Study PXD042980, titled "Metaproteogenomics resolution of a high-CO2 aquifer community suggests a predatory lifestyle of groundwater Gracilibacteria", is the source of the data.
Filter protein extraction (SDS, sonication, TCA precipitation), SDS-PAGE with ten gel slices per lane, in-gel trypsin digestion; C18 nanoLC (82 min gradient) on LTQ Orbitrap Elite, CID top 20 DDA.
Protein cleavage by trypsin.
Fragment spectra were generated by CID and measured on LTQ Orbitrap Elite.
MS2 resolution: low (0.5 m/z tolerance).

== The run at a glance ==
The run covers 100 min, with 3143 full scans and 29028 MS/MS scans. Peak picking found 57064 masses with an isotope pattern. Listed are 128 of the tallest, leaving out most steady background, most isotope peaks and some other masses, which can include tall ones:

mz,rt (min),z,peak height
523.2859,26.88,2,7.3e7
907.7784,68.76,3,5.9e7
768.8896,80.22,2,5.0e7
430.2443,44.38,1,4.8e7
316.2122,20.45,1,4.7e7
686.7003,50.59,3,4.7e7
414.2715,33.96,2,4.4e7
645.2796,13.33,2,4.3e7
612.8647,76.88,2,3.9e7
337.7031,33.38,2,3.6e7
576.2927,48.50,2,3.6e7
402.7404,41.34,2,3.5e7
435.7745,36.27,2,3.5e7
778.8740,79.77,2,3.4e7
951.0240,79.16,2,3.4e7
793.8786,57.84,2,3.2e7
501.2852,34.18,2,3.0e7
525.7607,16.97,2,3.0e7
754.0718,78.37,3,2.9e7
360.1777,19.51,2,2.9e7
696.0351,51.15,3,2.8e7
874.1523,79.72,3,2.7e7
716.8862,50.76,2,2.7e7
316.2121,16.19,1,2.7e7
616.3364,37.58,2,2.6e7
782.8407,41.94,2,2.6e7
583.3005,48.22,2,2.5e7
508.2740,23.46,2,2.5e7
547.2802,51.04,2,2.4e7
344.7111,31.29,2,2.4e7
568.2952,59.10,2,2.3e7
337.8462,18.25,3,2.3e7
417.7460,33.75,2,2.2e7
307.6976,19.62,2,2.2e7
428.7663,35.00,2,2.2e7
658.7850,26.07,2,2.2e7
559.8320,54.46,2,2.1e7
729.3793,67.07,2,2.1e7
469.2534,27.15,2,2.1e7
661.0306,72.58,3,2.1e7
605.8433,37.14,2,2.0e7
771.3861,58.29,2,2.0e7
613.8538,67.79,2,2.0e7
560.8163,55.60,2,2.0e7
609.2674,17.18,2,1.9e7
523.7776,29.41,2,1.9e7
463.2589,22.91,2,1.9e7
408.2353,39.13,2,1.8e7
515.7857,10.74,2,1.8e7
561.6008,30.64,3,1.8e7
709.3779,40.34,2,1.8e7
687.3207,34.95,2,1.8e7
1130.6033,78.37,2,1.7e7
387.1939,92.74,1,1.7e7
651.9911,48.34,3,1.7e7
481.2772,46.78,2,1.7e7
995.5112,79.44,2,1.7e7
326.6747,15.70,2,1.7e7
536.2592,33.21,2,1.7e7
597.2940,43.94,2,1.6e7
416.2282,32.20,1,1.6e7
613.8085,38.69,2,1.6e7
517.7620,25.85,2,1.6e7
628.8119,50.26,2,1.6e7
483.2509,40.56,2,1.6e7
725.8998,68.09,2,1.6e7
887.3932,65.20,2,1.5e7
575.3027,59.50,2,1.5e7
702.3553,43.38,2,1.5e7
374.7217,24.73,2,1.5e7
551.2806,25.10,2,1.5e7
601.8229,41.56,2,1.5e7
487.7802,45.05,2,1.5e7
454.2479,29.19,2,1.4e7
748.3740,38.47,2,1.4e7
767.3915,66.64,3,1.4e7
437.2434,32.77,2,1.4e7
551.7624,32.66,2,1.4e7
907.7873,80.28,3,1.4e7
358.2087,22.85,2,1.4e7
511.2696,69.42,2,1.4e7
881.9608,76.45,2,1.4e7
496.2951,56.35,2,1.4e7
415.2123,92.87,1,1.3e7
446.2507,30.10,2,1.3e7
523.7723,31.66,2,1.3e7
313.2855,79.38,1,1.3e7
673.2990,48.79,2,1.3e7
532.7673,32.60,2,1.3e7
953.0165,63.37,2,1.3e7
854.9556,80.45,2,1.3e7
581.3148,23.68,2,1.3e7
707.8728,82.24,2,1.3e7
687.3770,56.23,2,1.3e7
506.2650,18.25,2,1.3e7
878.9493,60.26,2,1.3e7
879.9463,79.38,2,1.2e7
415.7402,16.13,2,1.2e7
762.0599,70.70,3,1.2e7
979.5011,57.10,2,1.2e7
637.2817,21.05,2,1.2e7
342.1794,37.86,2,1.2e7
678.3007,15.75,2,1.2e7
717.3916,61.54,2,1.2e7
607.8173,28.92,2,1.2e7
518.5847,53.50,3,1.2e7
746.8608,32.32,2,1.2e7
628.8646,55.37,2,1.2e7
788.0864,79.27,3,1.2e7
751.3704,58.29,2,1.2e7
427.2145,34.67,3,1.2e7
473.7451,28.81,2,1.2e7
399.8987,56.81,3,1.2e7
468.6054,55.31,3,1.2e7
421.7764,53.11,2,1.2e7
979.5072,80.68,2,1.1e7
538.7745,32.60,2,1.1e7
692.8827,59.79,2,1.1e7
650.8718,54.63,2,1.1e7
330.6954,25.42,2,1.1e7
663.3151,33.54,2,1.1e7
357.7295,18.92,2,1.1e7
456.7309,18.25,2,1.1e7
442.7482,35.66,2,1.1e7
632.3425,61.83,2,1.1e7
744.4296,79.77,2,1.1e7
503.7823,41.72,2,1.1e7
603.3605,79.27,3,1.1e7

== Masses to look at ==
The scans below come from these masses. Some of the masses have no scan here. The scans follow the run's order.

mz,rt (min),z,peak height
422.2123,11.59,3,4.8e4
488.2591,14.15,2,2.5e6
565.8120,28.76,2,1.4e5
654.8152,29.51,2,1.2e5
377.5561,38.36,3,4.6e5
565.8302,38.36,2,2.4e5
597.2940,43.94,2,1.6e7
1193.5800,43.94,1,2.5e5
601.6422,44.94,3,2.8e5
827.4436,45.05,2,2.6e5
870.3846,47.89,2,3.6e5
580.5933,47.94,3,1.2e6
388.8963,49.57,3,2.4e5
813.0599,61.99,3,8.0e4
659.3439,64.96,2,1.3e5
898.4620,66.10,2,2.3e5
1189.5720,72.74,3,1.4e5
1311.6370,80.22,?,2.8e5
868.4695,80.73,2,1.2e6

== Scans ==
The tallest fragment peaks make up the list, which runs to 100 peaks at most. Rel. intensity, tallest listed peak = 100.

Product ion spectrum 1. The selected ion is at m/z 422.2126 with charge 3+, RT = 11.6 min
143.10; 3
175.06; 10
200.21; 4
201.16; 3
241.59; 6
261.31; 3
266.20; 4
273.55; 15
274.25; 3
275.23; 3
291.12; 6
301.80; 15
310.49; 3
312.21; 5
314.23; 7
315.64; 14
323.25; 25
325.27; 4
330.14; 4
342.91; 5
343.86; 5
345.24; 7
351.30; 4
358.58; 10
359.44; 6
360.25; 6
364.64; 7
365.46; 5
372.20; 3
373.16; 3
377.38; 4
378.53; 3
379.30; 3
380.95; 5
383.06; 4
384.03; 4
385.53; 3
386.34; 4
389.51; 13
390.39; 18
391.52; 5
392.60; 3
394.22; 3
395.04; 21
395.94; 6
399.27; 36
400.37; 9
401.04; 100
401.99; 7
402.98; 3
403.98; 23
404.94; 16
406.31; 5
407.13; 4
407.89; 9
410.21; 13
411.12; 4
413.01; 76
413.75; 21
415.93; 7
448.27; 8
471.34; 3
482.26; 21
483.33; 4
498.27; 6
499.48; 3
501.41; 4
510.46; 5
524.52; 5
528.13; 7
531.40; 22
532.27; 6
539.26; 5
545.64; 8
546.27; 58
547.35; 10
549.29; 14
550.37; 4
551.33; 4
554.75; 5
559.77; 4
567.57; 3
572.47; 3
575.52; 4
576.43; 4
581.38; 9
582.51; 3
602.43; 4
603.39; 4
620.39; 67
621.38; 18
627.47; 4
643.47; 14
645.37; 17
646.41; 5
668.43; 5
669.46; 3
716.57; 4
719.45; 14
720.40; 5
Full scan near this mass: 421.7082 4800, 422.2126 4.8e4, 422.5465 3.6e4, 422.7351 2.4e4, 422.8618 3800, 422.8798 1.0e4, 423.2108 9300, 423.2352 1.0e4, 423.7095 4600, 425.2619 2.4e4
Peak identities:
- 175.06: y1 +R
- 312.21: y2 +H
- 399.27: y3 +S
- 546.27: y4 +M[Oxidation]
- 645.37: y5 +V
- 323.25: y5^2+
- 448.27: b4
- 549.29: b5 +T
- 620.39: b6 +A
- 719.45: b7 +V
- 301.80: b6-18^2+
- 400.37: y3 M+1
- 547.35: y4 M+1
- 550.37: b5 M+1
- 621.38: b6 M+1
- 646.41: y5 M+1
- 720.40: b7 M+1
Peptide matches:
  RAGYTAVM[Oxidation]SHR | 99%

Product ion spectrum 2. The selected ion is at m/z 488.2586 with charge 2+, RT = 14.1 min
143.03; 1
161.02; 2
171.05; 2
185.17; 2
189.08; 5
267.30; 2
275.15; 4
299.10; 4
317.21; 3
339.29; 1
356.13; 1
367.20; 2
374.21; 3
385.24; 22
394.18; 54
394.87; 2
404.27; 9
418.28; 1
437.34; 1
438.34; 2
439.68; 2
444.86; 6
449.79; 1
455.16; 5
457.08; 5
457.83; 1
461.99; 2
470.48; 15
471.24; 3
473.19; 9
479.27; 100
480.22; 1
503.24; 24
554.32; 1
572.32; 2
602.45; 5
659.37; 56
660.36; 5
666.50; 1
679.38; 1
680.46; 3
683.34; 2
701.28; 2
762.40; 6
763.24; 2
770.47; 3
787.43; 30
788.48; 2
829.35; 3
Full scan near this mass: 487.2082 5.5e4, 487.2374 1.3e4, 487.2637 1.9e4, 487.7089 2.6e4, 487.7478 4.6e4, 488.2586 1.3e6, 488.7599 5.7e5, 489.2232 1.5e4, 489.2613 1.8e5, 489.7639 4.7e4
Peak identities:
- 275.15: y3 +GAK
- 404.27: y4 +E
- 503.24: y5 +V
- 602.45: y6 +V
- 659.37: y7 +G
- 787.43: y8 +Q
- 394.18: y8^2+
- 444.86: y9^2+ +T
- 189.08: b2 +ST
- 317.21: b3 +Q
- 374.21: b4 +G
- 473.19: b5 +V
- 572.32: b6 +V
- 701.28: b7 +E
- 829.35: b9 +GA
- 770.47: y8-17
- 385.24: y8-18^2+
- 171.05: b2-18
- 299.10: b3-18
- 455.16: b5-18
- 161.02: a2
- 479.27: p-18^2+
- 660.36: y7 M+1
- 788.48: y8 M+1
Peptide matches:
  STQGVVEGAK | 99%

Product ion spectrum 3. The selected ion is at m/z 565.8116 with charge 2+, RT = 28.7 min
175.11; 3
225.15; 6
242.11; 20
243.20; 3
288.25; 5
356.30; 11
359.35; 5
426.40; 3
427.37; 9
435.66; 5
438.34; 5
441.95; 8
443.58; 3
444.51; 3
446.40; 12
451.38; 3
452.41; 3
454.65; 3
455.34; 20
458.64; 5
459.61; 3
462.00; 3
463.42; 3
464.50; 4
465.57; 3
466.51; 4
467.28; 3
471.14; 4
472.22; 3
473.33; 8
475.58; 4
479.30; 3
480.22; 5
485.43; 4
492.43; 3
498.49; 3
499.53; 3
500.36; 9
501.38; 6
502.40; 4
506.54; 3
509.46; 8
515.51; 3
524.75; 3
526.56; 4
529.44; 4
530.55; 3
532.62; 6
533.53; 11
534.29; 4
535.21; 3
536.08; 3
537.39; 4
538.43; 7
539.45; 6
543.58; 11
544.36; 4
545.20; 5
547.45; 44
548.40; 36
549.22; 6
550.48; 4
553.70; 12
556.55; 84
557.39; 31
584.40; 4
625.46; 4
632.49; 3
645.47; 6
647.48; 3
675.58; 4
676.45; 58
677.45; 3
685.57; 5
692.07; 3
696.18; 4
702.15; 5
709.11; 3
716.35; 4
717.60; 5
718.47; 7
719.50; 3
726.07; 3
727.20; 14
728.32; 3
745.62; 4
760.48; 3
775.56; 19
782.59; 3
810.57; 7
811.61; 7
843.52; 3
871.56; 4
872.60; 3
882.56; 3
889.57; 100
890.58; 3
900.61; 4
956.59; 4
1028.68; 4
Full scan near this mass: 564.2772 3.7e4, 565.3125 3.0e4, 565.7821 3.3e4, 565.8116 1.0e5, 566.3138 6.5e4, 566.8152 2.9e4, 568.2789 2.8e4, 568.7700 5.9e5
Peak identities:
- 175.11: y1 +R
- 288.25: y2 +I
- 359.35: y3 +A
- 446.40: y4 +S
- 547.45: y5 +T
- 676.45: y6 +E
- 775.56: y7 +V
- 889.57: y8 +N
- 242.11: b2 +LQ
- 356.30: b3 +N
- 455.34: b4 +V
- 584.40: b5 +E
- 843.52: b8 +TSA
- 956.59: b9 +I
- 529.44: y5-18
- 871.56: y8-18
- 500.36: y9-18^2+
- 225.15: b2-17
- 438.34: b4-17
- 427.37: a4
- 556.55: p-18^2+
- 677.45: y6 M+1
- 890.58: y8 M+1
Peptide matches:
  LQNVETSAIR | 99%

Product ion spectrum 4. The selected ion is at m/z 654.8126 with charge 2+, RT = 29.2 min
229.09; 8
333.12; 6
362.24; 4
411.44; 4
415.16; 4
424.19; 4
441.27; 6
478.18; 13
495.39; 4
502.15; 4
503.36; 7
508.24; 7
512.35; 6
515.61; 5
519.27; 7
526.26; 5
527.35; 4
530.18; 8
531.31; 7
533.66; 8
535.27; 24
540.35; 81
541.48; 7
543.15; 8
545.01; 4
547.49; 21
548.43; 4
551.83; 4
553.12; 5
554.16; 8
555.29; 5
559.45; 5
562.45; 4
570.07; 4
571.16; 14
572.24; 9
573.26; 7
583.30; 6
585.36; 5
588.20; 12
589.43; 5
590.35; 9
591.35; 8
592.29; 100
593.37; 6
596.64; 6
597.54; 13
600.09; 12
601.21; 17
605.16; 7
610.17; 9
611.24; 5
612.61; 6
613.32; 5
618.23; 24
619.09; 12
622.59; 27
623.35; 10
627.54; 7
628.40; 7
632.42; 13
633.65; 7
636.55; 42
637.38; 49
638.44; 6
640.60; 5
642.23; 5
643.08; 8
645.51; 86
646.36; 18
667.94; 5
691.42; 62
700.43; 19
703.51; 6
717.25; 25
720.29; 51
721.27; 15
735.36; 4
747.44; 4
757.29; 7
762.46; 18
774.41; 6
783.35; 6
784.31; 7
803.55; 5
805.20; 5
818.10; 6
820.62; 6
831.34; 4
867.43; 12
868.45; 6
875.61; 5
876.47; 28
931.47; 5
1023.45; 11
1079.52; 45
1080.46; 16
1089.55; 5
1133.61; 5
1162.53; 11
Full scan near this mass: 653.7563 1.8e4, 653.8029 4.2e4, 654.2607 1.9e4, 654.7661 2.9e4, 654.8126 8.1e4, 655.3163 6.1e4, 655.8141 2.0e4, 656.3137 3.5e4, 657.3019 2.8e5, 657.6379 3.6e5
Peak identities:
- 478.18: y4
- 535.27: y5 +G
- 592.29: y6 +G
- 691.42: y7 +V
- 762.46: y8 +A
- 876.47: y9 +N
- 1023.45: y10 +M[Oxidation]
- 618.23: b6
- 717.25: b7 +V
- 774.41: b8 +G
- 831.34: b9 +G
- 1162.53: b12 +PYA
- 415.16: b4-18
- 530.18: b5-17
- 600.09: b6-18
- 601.21: b6-17
- 757.29: b8-17
- 519.27: a5
- 645.51: p-18^2+
- 593.37: y6 M+1
- 619.09: b6 M+1
Peptide matches:
  VDAM[Oxidation]NAVGGPYAK | 90%

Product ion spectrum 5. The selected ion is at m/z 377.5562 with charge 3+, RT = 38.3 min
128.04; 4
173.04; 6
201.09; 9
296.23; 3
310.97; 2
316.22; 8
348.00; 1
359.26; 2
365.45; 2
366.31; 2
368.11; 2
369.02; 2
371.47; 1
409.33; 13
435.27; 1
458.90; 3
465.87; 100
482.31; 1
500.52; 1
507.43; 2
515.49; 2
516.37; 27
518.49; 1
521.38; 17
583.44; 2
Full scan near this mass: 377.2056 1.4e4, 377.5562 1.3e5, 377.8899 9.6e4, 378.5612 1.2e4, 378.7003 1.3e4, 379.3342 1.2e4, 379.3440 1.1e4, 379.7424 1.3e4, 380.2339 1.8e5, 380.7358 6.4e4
Peak identities:
- 316.22: y6^2+
- 409.33: y8^2+ +AD
- 465.87: y9^2+ +L
- 516.37: y10^2+ +T
- 201.09: b2 +VT
- 296.23: b3-18
Peptide matches:
  VTLADLGSAKR | 90%

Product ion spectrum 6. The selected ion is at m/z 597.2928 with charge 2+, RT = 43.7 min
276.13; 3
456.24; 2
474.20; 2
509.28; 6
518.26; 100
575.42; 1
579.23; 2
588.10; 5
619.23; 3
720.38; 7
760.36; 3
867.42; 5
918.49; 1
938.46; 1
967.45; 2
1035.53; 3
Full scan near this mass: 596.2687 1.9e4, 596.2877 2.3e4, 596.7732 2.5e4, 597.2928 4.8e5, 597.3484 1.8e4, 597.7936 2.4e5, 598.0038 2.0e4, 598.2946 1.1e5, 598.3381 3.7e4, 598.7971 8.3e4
Peak identities:
- 276.13: y2 +TR
- 619.23: y5 +DLD
- 720.38: y6 +T
- 867.42: y7 +F
- 938.46: y8 +A
- 1035.53: y9 +P
- 518.26: y9^2+
- 474.20: b5
- 575.42: b6 +T
- 918.49: b9 +DLD
- 509.28: y9-18^2+
- 456.24: b5-18
Peptide matches:
  SAPAFTDLDTR | 99%

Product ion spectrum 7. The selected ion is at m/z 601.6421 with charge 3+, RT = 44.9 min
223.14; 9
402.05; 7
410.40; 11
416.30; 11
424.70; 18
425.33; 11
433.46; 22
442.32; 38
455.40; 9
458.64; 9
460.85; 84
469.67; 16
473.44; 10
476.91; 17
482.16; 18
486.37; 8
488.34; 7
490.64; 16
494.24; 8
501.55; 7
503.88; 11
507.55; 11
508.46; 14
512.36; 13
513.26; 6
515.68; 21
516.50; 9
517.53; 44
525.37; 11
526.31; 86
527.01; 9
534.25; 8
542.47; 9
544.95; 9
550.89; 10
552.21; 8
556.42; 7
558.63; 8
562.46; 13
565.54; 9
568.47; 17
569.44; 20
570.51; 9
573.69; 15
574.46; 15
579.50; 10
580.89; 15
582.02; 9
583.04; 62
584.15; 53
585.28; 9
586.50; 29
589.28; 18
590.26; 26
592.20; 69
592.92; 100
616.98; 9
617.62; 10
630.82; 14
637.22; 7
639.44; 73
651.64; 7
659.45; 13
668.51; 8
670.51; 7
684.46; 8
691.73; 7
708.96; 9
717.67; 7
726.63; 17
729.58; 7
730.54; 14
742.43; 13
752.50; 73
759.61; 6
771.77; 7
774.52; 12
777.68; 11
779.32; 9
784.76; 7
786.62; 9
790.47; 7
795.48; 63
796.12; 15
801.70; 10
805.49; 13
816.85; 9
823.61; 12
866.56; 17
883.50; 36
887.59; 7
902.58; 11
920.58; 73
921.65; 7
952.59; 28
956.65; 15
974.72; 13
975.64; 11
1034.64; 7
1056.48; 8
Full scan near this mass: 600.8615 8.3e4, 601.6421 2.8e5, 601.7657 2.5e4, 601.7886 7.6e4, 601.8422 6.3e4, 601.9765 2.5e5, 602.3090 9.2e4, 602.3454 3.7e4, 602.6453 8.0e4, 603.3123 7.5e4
Peak identities:
- 526.31: y4
- 639.44: y5 +L
- 752.50: y6 +I
- 823.61: y7 +A
- 920.58: y8 +P
- 460.85: y8^2+
- 1034.64: y9 +N
- 568.47: y10^2+ +T
- 795.48: y14^2+
- 668.51: b6
- 883.50: b8 +TN
- 442.32: b8^2+
- 583.04: b11^2+ +PAI
- 805.49: y7-18
- 517.53: b10-18^2+ or y9^2+
- 921.65: y8 M+1
Peptide matches:
  NVGHLM[Oxidation]TNPAILYTDK | 99%

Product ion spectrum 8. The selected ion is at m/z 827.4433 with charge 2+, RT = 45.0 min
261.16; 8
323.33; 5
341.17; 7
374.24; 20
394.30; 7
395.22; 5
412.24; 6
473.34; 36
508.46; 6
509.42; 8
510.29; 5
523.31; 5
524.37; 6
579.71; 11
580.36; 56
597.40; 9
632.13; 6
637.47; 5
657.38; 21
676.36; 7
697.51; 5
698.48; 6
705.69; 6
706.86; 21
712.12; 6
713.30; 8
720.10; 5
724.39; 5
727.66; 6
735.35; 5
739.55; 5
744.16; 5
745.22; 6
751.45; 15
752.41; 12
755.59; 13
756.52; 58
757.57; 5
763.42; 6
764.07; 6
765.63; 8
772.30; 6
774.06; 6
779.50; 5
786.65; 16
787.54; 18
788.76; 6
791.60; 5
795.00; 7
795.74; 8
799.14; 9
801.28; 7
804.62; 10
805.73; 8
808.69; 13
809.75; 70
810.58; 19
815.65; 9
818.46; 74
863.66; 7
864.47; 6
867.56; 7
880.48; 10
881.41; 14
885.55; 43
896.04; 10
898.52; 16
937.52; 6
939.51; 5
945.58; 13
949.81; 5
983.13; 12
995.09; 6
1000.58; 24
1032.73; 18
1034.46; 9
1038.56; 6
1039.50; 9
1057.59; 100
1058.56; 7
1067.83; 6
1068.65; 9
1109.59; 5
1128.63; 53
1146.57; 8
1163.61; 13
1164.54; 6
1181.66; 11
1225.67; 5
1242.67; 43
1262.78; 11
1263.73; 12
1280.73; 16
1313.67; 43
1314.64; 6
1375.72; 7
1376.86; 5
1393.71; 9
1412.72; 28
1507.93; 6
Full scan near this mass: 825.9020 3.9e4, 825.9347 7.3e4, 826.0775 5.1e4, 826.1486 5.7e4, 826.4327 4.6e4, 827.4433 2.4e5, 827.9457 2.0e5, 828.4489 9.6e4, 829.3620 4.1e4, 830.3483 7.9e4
Peak identities:
- 261.16: y2 +NK
- 374.24: y3 +L
- 473.34: y4 +V
- 756.52: y7 +PSV
- 885.55: y8 +E
- 1000.58: y9 +D
- 1057.59: y10 +G
- 1128.63: y11 +A
- 1242.67: y12 +N
- 1313.67: y13 +A
- 657.38: y13^2+
- 1412.72: y14 +V
- 706.86: y14^2+
- 763.42: y15^2+ +I
- 341.17: b3 +QIV
- 412.24: b4 +A
- 597.40: b6 +NA
- 898.52: b9 +GDE
- 1181.66: b12 +PSV
- 1280.73: b13 +V
- 1393.71: b14 +L
- 739.55: y7-17
- 867.56: y8-18
- 1039.50: y10-18
- 1225.67: y12-17
- 323.33: b3-18
- 394.30: b4-18
- 508.46: b5-18
- 509.42: b5-17
- 580.36: b6-17
- 637.47: b7-17
- 751.45: b8-18
- 880.48: b9-18
- 881.41: b9-17
- 1163.61: b12-18
- 1263.73: b13-17
- 1375.72: b14-18
- 818.46: p-18^2+
- 757.57: y7 M+1
- 1058.56: y10 M+1
- 1314.64: y13 M+1
Peptide matches:
  QIVANAGDEPSVVLNK | 99%

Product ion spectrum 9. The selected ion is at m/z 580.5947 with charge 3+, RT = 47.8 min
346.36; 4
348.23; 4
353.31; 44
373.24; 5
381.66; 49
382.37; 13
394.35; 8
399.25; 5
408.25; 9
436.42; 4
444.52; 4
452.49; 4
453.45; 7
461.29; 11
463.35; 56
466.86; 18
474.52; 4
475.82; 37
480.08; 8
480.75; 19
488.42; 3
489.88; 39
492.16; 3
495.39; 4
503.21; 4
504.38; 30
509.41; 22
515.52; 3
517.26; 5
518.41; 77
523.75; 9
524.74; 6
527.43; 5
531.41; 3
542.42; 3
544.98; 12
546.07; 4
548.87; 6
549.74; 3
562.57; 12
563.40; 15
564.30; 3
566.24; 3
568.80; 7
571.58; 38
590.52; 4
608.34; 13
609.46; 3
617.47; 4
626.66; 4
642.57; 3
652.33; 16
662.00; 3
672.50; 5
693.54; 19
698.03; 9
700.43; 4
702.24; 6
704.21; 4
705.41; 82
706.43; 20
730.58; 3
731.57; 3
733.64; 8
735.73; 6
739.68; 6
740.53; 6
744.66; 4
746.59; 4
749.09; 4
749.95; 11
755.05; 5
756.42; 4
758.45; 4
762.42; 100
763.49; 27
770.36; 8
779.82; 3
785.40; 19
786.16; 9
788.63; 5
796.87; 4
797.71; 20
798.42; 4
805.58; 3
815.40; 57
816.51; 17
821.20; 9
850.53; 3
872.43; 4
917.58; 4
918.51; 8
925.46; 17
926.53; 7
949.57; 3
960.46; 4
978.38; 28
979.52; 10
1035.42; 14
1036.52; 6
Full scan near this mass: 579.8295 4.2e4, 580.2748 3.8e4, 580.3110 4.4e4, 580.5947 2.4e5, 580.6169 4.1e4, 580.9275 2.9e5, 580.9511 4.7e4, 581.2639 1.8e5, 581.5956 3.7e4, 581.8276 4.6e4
Peak identities:
- 461.29: y4
- 608.34: y5 +F
- 705.41: y6 +P
- 353.31: y6^2+
- 762.42: y7 +G
- 381.66: y7^2+
- 925.46: y8 +Y
- 463.35: y8^2+
- 544.98: y9^2+ +Y
- 652.33: b7
- 815.40: b8 +Y
- 408.25: b8^2+
- 978.38: b9 +Y
- 489.88: b9^2+
- 1035.42: b10 +G
- 518.41: b10^2+
- 698.03: b13^2+ +PFD
- 733.64: b14^2+ +A
- 797.71: b15^2+ +Q
- 480.75: b9-18^2+
- 509.41: b10-18^2+
- 609.46: y5 M+1
- 706.43: y6 M+1
- 763.49: y7 M+1
- 816.51: b8 M+1
- 926.53: y8 M+1
- 979.52: b9 M+1
- 1036.52: b10 M+1
Peptide matches:
  DHAGVGDYYGPFDAQK | 99%

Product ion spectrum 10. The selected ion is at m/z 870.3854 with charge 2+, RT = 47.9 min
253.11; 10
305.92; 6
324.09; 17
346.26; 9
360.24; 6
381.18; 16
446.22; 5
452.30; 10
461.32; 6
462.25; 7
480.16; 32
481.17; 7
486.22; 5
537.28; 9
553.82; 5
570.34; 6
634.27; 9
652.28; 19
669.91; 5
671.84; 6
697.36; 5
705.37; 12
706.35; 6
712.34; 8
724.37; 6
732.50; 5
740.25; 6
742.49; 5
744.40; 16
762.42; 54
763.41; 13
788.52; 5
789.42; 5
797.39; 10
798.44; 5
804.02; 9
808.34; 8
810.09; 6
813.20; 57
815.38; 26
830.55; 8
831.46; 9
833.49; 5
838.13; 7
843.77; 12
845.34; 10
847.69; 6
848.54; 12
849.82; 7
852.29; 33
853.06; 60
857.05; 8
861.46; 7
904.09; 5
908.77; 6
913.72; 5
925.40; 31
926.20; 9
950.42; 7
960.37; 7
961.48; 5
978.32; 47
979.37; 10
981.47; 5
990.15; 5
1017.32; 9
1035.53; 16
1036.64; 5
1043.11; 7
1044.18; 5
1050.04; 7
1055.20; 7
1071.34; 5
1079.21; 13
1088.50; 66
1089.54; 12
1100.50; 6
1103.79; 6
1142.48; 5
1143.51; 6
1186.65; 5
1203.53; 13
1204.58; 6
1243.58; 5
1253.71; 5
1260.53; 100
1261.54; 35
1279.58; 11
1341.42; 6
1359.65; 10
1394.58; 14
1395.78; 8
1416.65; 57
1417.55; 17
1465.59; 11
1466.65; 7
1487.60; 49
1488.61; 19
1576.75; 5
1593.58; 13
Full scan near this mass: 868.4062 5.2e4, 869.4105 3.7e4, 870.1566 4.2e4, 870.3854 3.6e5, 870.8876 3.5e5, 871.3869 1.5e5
The same neutral mass as scan 9, at another charge and at about the same time. The peaks in common include that scan's b7, b8, b9, b10, y4, y6, y7 and y8.
Peak identities:
- 346.26: y3 +AQK
- 461.32: y4 +D
- 705.37: y6 +PF
- 762.42: y7 +G
- 925.40: y8 +Y
- 1088.50: y9 +Y
- 1203.53: y10 +D
- 1260.53: y11 +G
- 1359.65: y12 +V
- 1416.65: y13 +G
- 1487.60: y14 +A
- 813.20: y15^2+ +H
- 253.11: b2 +DH
- 324.09: b3 +A
- 381.18: b4 +G
- 480.16: b5 +V
- 537.28: b6 +G
- 652.28: b7 +D
- 815.38: b8 +Y
- 978.32: b9 +Y
- 1035.53: b10 +G
- 1279.58: b12 +PF
- 1394.58: b13 +D
- 1465.59: b14 +A
- 1593.58: b15 +Q
- 1243.58: y11-17
- 804.02: y15-18^2+
- 462.25: b5-18
- 634.27: b7-18
- 960.37: b9-18
- 1017.32: b10-18
- 1576.75: b15-17
- 452.30: a5
- 950.42: a9
- 744.40: y7-18 or y14^2+
- 797.39: b8-18 or b15^2+
- 861.46: p-18^2+
- 481.17: b5 M+1
- 706.35: y6 M+1
- 763.41: y7 M+1
- 926.20: y8 M+1
- 961.48: b9-18 M+1
- 979.37: b9 M+1
- 1036.64: b10 M+1
- 1089.54: y9 M+1
- 1204.58: y10 M+1
- 1261.54: y11 M+1
- 1417.55: y13 M+1
- 1466.65: b14 M+1
- 1488.61: y14 M+1
Peptide matches:
  DHAGVGDYYGPFDAQK | 99%

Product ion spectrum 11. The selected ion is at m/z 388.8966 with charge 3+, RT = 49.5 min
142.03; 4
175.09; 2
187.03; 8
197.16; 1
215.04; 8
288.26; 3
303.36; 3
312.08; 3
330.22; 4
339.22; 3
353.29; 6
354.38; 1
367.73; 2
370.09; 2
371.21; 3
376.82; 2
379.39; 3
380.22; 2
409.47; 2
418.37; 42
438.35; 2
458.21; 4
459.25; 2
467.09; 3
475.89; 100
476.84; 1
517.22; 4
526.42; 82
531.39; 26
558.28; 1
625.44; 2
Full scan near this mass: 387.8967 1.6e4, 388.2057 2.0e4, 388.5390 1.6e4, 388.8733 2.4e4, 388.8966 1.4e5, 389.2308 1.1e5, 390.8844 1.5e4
Peak identities:
- 418.37: y7^2+
- 475.89: y8^2+ +D
- 526.42: y9^2+ +T
- 215.04: b2 +IT
- 330.22: b3 +D
Peptide matches:
  ITDPLTHLVR | 95%

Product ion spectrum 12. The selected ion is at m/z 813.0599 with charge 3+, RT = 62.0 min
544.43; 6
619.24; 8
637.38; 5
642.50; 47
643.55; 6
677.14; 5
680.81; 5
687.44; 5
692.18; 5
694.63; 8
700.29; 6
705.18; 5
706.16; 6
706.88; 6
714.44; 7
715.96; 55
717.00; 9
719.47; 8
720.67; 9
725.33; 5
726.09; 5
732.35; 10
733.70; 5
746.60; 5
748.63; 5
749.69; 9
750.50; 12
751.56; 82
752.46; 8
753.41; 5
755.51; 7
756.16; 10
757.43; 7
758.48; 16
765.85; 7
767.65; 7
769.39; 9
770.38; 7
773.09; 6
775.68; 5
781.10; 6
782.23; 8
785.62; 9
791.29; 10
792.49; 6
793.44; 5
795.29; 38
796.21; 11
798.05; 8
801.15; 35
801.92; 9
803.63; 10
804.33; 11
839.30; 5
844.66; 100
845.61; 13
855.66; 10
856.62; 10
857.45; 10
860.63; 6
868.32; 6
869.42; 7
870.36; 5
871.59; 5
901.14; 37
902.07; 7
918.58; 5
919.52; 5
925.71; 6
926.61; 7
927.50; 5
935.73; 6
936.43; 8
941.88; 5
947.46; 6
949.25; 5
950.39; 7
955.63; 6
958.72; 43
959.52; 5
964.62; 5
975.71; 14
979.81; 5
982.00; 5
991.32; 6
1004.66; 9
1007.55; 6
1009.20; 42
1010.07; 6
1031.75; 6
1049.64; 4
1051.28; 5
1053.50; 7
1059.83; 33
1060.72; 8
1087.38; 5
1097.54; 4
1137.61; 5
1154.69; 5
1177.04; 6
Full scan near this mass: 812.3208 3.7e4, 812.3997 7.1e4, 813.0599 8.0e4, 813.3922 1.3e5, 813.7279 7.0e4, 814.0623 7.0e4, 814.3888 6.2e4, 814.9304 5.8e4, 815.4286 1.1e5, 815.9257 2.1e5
Peak identities:
- 803.63: y7
- 642.50: y11^2+
- 715.96: y12^2+ +M[Oxidation]
- 751.56: y13^2+ +A
- 844.66: y14^2+ +W
- 901.14: y15^2+ +I
- 958.72: y16^2+ +D
- 1009.20: y17^2+ +T
- 1059.83: y18^2+ +T
- 637.38: b6
- 750.50: b7 +I
- 936.43: b8 +W
- 1007.55: b9 +A
- 732.35: b7-18
Peptide matches:
  DGFTTDIWAM[Oxidation]PVQRPYNPNAK | 99%

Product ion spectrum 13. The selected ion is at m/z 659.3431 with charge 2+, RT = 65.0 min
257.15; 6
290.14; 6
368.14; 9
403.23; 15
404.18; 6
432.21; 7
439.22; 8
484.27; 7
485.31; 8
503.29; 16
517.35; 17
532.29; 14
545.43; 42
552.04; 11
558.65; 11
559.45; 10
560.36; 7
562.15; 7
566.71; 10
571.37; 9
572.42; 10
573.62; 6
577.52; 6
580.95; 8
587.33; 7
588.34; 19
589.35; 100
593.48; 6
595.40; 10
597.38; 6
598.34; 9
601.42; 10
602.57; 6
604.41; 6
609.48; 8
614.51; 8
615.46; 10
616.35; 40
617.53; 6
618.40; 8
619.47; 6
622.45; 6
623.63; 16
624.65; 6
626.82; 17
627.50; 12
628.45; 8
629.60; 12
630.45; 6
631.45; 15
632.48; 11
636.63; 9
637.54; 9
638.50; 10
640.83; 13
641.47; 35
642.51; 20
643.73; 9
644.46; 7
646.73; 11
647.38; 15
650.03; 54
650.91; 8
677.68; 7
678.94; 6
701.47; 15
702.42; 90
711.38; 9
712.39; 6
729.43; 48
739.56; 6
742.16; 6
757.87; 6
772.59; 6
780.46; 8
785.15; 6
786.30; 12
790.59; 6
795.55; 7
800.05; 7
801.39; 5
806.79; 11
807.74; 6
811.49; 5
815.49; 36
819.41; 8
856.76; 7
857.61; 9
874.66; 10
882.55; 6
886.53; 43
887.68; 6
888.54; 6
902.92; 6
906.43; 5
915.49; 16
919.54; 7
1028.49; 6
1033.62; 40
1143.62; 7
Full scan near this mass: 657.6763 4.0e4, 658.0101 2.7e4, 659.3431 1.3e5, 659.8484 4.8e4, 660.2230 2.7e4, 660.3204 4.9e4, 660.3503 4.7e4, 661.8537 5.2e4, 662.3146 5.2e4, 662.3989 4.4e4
Peak identities:
- 290.14: y2 +DR
- 403.23: y3 +L
- 532.29: y4 +E
- 589.35: y5 +G
- 702.42: y6 +L
- 815.49: y7 +I
- 886.53: y8 +A
- 1033.62: y9 +M[Oxidation]
- 517.35: y9^2+
- 595.40: y11^2+ +GV
- 432.21: b5
- 503.29: b6 +A
- 616.35: b7 +I
- 729.43: b8 +L
- 786.30: b9 +G
- 915.49: b10 +E
- 1028.49: b11 +L
- 1143.62: b12 +D
- 485.31: b6-18
- 598.34: b7-18
- 711.38: b8-18
- 257.15: a4
- 588.34: a7
- 701.47: a8
- 650.03: p-18^2+
- 617.53: b7 M+1
- 887.68: y8 M+1
Peptide matches:
  AGGVM[Oxidation]AILGELDR | 99%

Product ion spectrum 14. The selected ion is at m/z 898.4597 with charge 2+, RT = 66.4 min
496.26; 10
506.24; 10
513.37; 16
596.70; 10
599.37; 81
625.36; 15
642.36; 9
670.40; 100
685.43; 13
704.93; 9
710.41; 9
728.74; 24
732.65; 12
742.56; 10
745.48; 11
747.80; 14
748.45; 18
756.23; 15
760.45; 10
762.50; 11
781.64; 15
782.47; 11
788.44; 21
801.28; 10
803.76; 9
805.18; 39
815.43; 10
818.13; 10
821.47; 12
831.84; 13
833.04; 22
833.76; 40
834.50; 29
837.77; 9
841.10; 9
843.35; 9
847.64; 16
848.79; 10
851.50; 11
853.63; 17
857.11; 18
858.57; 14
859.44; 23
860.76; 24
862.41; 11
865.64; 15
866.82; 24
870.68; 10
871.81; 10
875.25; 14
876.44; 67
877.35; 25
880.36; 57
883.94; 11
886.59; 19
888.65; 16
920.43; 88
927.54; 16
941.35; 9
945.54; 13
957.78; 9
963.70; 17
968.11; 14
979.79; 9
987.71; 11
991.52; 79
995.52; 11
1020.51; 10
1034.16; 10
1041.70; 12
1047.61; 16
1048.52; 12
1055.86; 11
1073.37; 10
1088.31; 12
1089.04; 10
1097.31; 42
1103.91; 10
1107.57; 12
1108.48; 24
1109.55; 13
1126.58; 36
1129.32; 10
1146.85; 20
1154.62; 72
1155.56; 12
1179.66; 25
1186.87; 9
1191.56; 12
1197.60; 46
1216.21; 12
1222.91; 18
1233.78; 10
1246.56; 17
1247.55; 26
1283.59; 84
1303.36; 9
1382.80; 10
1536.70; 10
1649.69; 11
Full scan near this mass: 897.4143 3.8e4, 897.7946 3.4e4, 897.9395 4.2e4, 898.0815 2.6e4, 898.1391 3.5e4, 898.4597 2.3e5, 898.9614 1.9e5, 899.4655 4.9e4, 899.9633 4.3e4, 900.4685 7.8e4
Peak identities:
- 599.37: y5
- 670.40: y6 +A
- 833.76: y7 +Y
- 920.43: y8 +S
- 991.52: y9 +A
- 1154.62: y10 +Y
- 1283.59: y11 +E
- 1382.80: y12 +V
- 513.37: b5
- 642.36: b6 +E
- 805.18: b7 +Y
- 876.44: b8 +A
- 1126.58: b10 +SY
- 1197.60: b11 +A
- 1536.70: b14 +PEL
- 1649.69: b15 +L
- 815.43: y7-18
- 625.36: b6-17
- 788.44: b7-17
- 859.44: b8-17
- 1108.48: b10-18
- 496.26: b5-17 or y9^2+
- 877.35: b8 M+1
- 1109.55: b10-18 M+1
- 1155.56: y10 M+1
Peptide matches:
  GIENVEYASYAPELLK | 99%

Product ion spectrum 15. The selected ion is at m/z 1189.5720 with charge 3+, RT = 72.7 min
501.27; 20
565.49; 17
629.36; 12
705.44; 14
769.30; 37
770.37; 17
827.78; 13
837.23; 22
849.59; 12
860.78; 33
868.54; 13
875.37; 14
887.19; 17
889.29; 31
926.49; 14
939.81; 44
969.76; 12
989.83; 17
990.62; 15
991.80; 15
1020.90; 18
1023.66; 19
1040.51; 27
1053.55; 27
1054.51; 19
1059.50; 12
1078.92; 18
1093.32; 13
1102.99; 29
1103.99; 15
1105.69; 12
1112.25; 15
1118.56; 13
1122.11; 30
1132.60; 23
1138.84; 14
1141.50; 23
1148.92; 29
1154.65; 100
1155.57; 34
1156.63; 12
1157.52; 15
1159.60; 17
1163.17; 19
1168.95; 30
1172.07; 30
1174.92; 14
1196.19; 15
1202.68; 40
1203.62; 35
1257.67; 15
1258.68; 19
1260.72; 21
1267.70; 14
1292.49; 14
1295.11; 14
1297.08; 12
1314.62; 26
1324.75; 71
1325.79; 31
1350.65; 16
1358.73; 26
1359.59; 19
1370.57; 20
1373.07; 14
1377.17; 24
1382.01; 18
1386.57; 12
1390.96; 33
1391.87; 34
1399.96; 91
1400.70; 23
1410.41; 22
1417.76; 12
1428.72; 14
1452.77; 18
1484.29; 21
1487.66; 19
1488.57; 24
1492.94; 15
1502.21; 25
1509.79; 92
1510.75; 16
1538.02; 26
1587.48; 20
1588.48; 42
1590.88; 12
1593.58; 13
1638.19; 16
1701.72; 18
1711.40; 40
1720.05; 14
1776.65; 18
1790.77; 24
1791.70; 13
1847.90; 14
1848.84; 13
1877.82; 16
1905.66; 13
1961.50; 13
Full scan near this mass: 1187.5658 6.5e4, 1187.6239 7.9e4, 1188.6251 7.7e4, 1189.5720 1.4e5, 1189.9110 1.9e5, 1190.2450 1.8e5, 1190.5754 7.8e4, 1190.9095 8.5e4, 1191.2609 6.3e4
Peak identities:
- 565.49: y5
- 769.30: y7 +GM[Oxidation]
- 868.54: y8 +V
- 1053.55: y10 +NA
- 1267.70: y12 +IT
- 1324.75: y13 +G
- 1452.77: y14 +Q
- 1509.79: y15 +G
- 1720.05: y17 +PL
- 860.78: y17^2+
- 889.29: y18^2+ +G
- 1877.82: y19 +T
- 939.81: y19^2+
- 1040.51: y21^2+ +TT
- 1202.68: b11
- 1358.73: b13 +GV
- 1487.66: b14 +E
- 1790.77: b17 +TTT
- 1847.90: b18 +G
- 1122.11: b22^2+
- 1257.67: b25^2+ +GIT
- 1314.62: b26^2+ +N
- 1399.96: b28^2+ +AV
- 887.19: b17-18^2+
- 1390.96: b28-18^2+
- 1154.65: y11 or y23^2+
- 770.37: y7 M+1
- 1054.51: y10 M+1
- 1203.62: b11 M+1
- 1325.79: y13 M+1
- 1359.59: b13 M+1
- 1510.75: y15 M+1
- 1791.70: b17 M+1
- 1848.84: b18 M+1
Peptide matches:
  TPGHPEYGYTVGVETTTGPLGQGITNAVGM[Oxidation]AM[Oxidation]AEK | 90%

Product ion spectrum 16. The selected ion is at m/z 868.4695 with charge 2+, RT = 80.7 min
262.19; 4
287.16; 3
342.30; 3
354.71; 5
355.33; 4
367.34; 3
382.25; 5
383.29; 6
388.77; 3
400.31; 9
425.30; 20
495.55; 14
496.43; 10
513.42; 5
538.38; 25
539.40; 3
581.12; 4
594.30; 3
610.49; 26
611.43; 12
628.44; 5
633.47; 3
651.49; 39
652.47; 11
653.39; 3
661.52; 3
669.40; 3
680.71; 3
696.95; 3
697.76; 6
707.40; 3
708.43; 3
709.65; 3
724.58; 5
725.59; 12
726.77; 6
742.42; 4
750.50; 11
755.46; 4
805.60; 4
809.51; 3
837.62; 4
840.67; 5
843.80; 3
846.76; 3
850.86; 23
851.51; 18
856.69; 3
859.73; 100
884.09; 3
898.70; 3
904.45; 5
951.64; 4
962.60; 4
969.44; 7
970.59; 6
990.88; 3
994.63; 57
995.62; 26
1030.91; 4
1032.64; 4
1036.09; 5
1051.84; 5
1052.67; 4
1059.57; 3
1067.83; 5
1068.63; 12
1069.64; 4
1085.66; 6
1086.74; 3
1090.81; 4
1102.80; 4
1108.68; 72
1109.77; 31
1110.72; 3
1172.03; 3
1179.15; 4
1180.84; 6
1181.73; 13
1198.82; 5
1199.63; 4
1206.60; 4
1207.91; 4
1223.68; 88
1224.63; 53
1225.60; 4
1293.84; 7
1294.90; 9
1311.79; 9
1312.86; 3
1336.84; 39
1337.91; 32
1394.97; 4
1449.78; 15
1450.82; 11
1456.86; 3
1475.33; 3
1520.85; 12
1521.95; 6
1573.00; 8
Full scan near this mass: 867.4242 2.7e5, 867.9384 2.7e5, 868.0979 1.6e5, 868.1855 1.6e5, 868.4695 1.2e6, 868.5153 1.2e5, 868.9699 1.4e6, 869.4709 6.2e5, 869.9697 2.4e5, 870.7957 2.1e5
Peak identities:
- 262.19: y2 +DK
- 425.30: y3 +Y
- 538.38: y4 +L
- 651.49: y5 +L
- 750.50: y6 +V
- 994.63: y8 +PF
- 1108.68: y9 +N
- 1223.68: y10 +D
- 1336.84: y11 +L
- 1449.78: y12 +L
- 725.59: y12^2+
- 1520.85: y13 +A
- 287.16: b3 +QSA
- 400.31: b4 +L
- 513.42: b5 +L
- 628.44: b6 +D
- 742.42: b7 +N
- 1085.66: b10 +PFV
- 1198.82: b11 +L
- 1311.79: b12 +L
- 633.47: y5-18
- 382.25: b4-18
- 383.29: b4-17
- 610.49: b6-18
- 969.44: b9-17
- 1068.63: b10-17
- 1181.73: b11-17
- 1293.84: b12-18
- 1294.90: b12-17
- 1456.86: b13-18
- 1573.00: b14-17
- 859.73: p-18^2+
- 539.40: y4 M+1
- 652.47: y5 M+1
- 970.59: b9-17 M+1
- 995.62: y8 M+1
- 1069.64: b10-17 M+1
- 1086.74: b10 M+1
- 1109.77: y9 M+1
- 1199.63: b11 M+1
- 1224.63: y10 M+1
- 1312.86: b12 M+1
- 1337.91: y11 M+1
- 1450.82: y12 M+1
- 1521.95: y13 M+1
Peptide matches:
  QSALLDNPFVLLYDK | 99%

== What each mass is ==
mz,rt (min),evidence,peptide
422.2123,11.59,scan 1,RAGYTAVM[Oxidation]SHR
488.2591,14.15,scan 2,STQGVVEGAK
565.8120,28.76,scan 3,LQNVETSAIR
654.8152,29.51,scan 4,VDAM[Oxidation]NAVGGPYAK
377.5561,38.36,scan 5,VTLADLGSAKR
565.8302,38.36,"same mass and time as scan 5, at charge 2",VTLADLGSAKR
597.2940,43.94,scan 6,SAPAFTDLDTR
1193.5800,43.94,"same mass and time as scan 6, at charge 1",SAPAFTDLDTR
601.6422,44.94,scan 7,NVGHLM[Oxidation]TNPAILYTDK
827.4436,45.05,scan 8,QIVANAGDEPSVVLNK
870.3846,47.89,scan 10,DHAGVGDYYGPFDAQK
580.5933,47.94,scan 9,DHAGVGDYYGPFDAQK
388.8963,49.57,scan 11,ITDPLTHLVR
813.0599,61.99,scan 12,DGFTTDIWAM[Oxidation]PVQRPYNPNAK
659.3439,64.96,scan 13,AGGVM[Oxidation]AILGELDR
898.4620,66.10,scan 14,GIENVEYASYAPELLK
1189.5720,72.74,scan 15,TPGHPEYGYTVGVETTTGPLGQGITNAVGM[Oxidation]AM[Oxidation]AEK
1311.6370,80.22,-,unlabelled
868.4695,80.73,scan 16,QSALLDNPFVLLYDK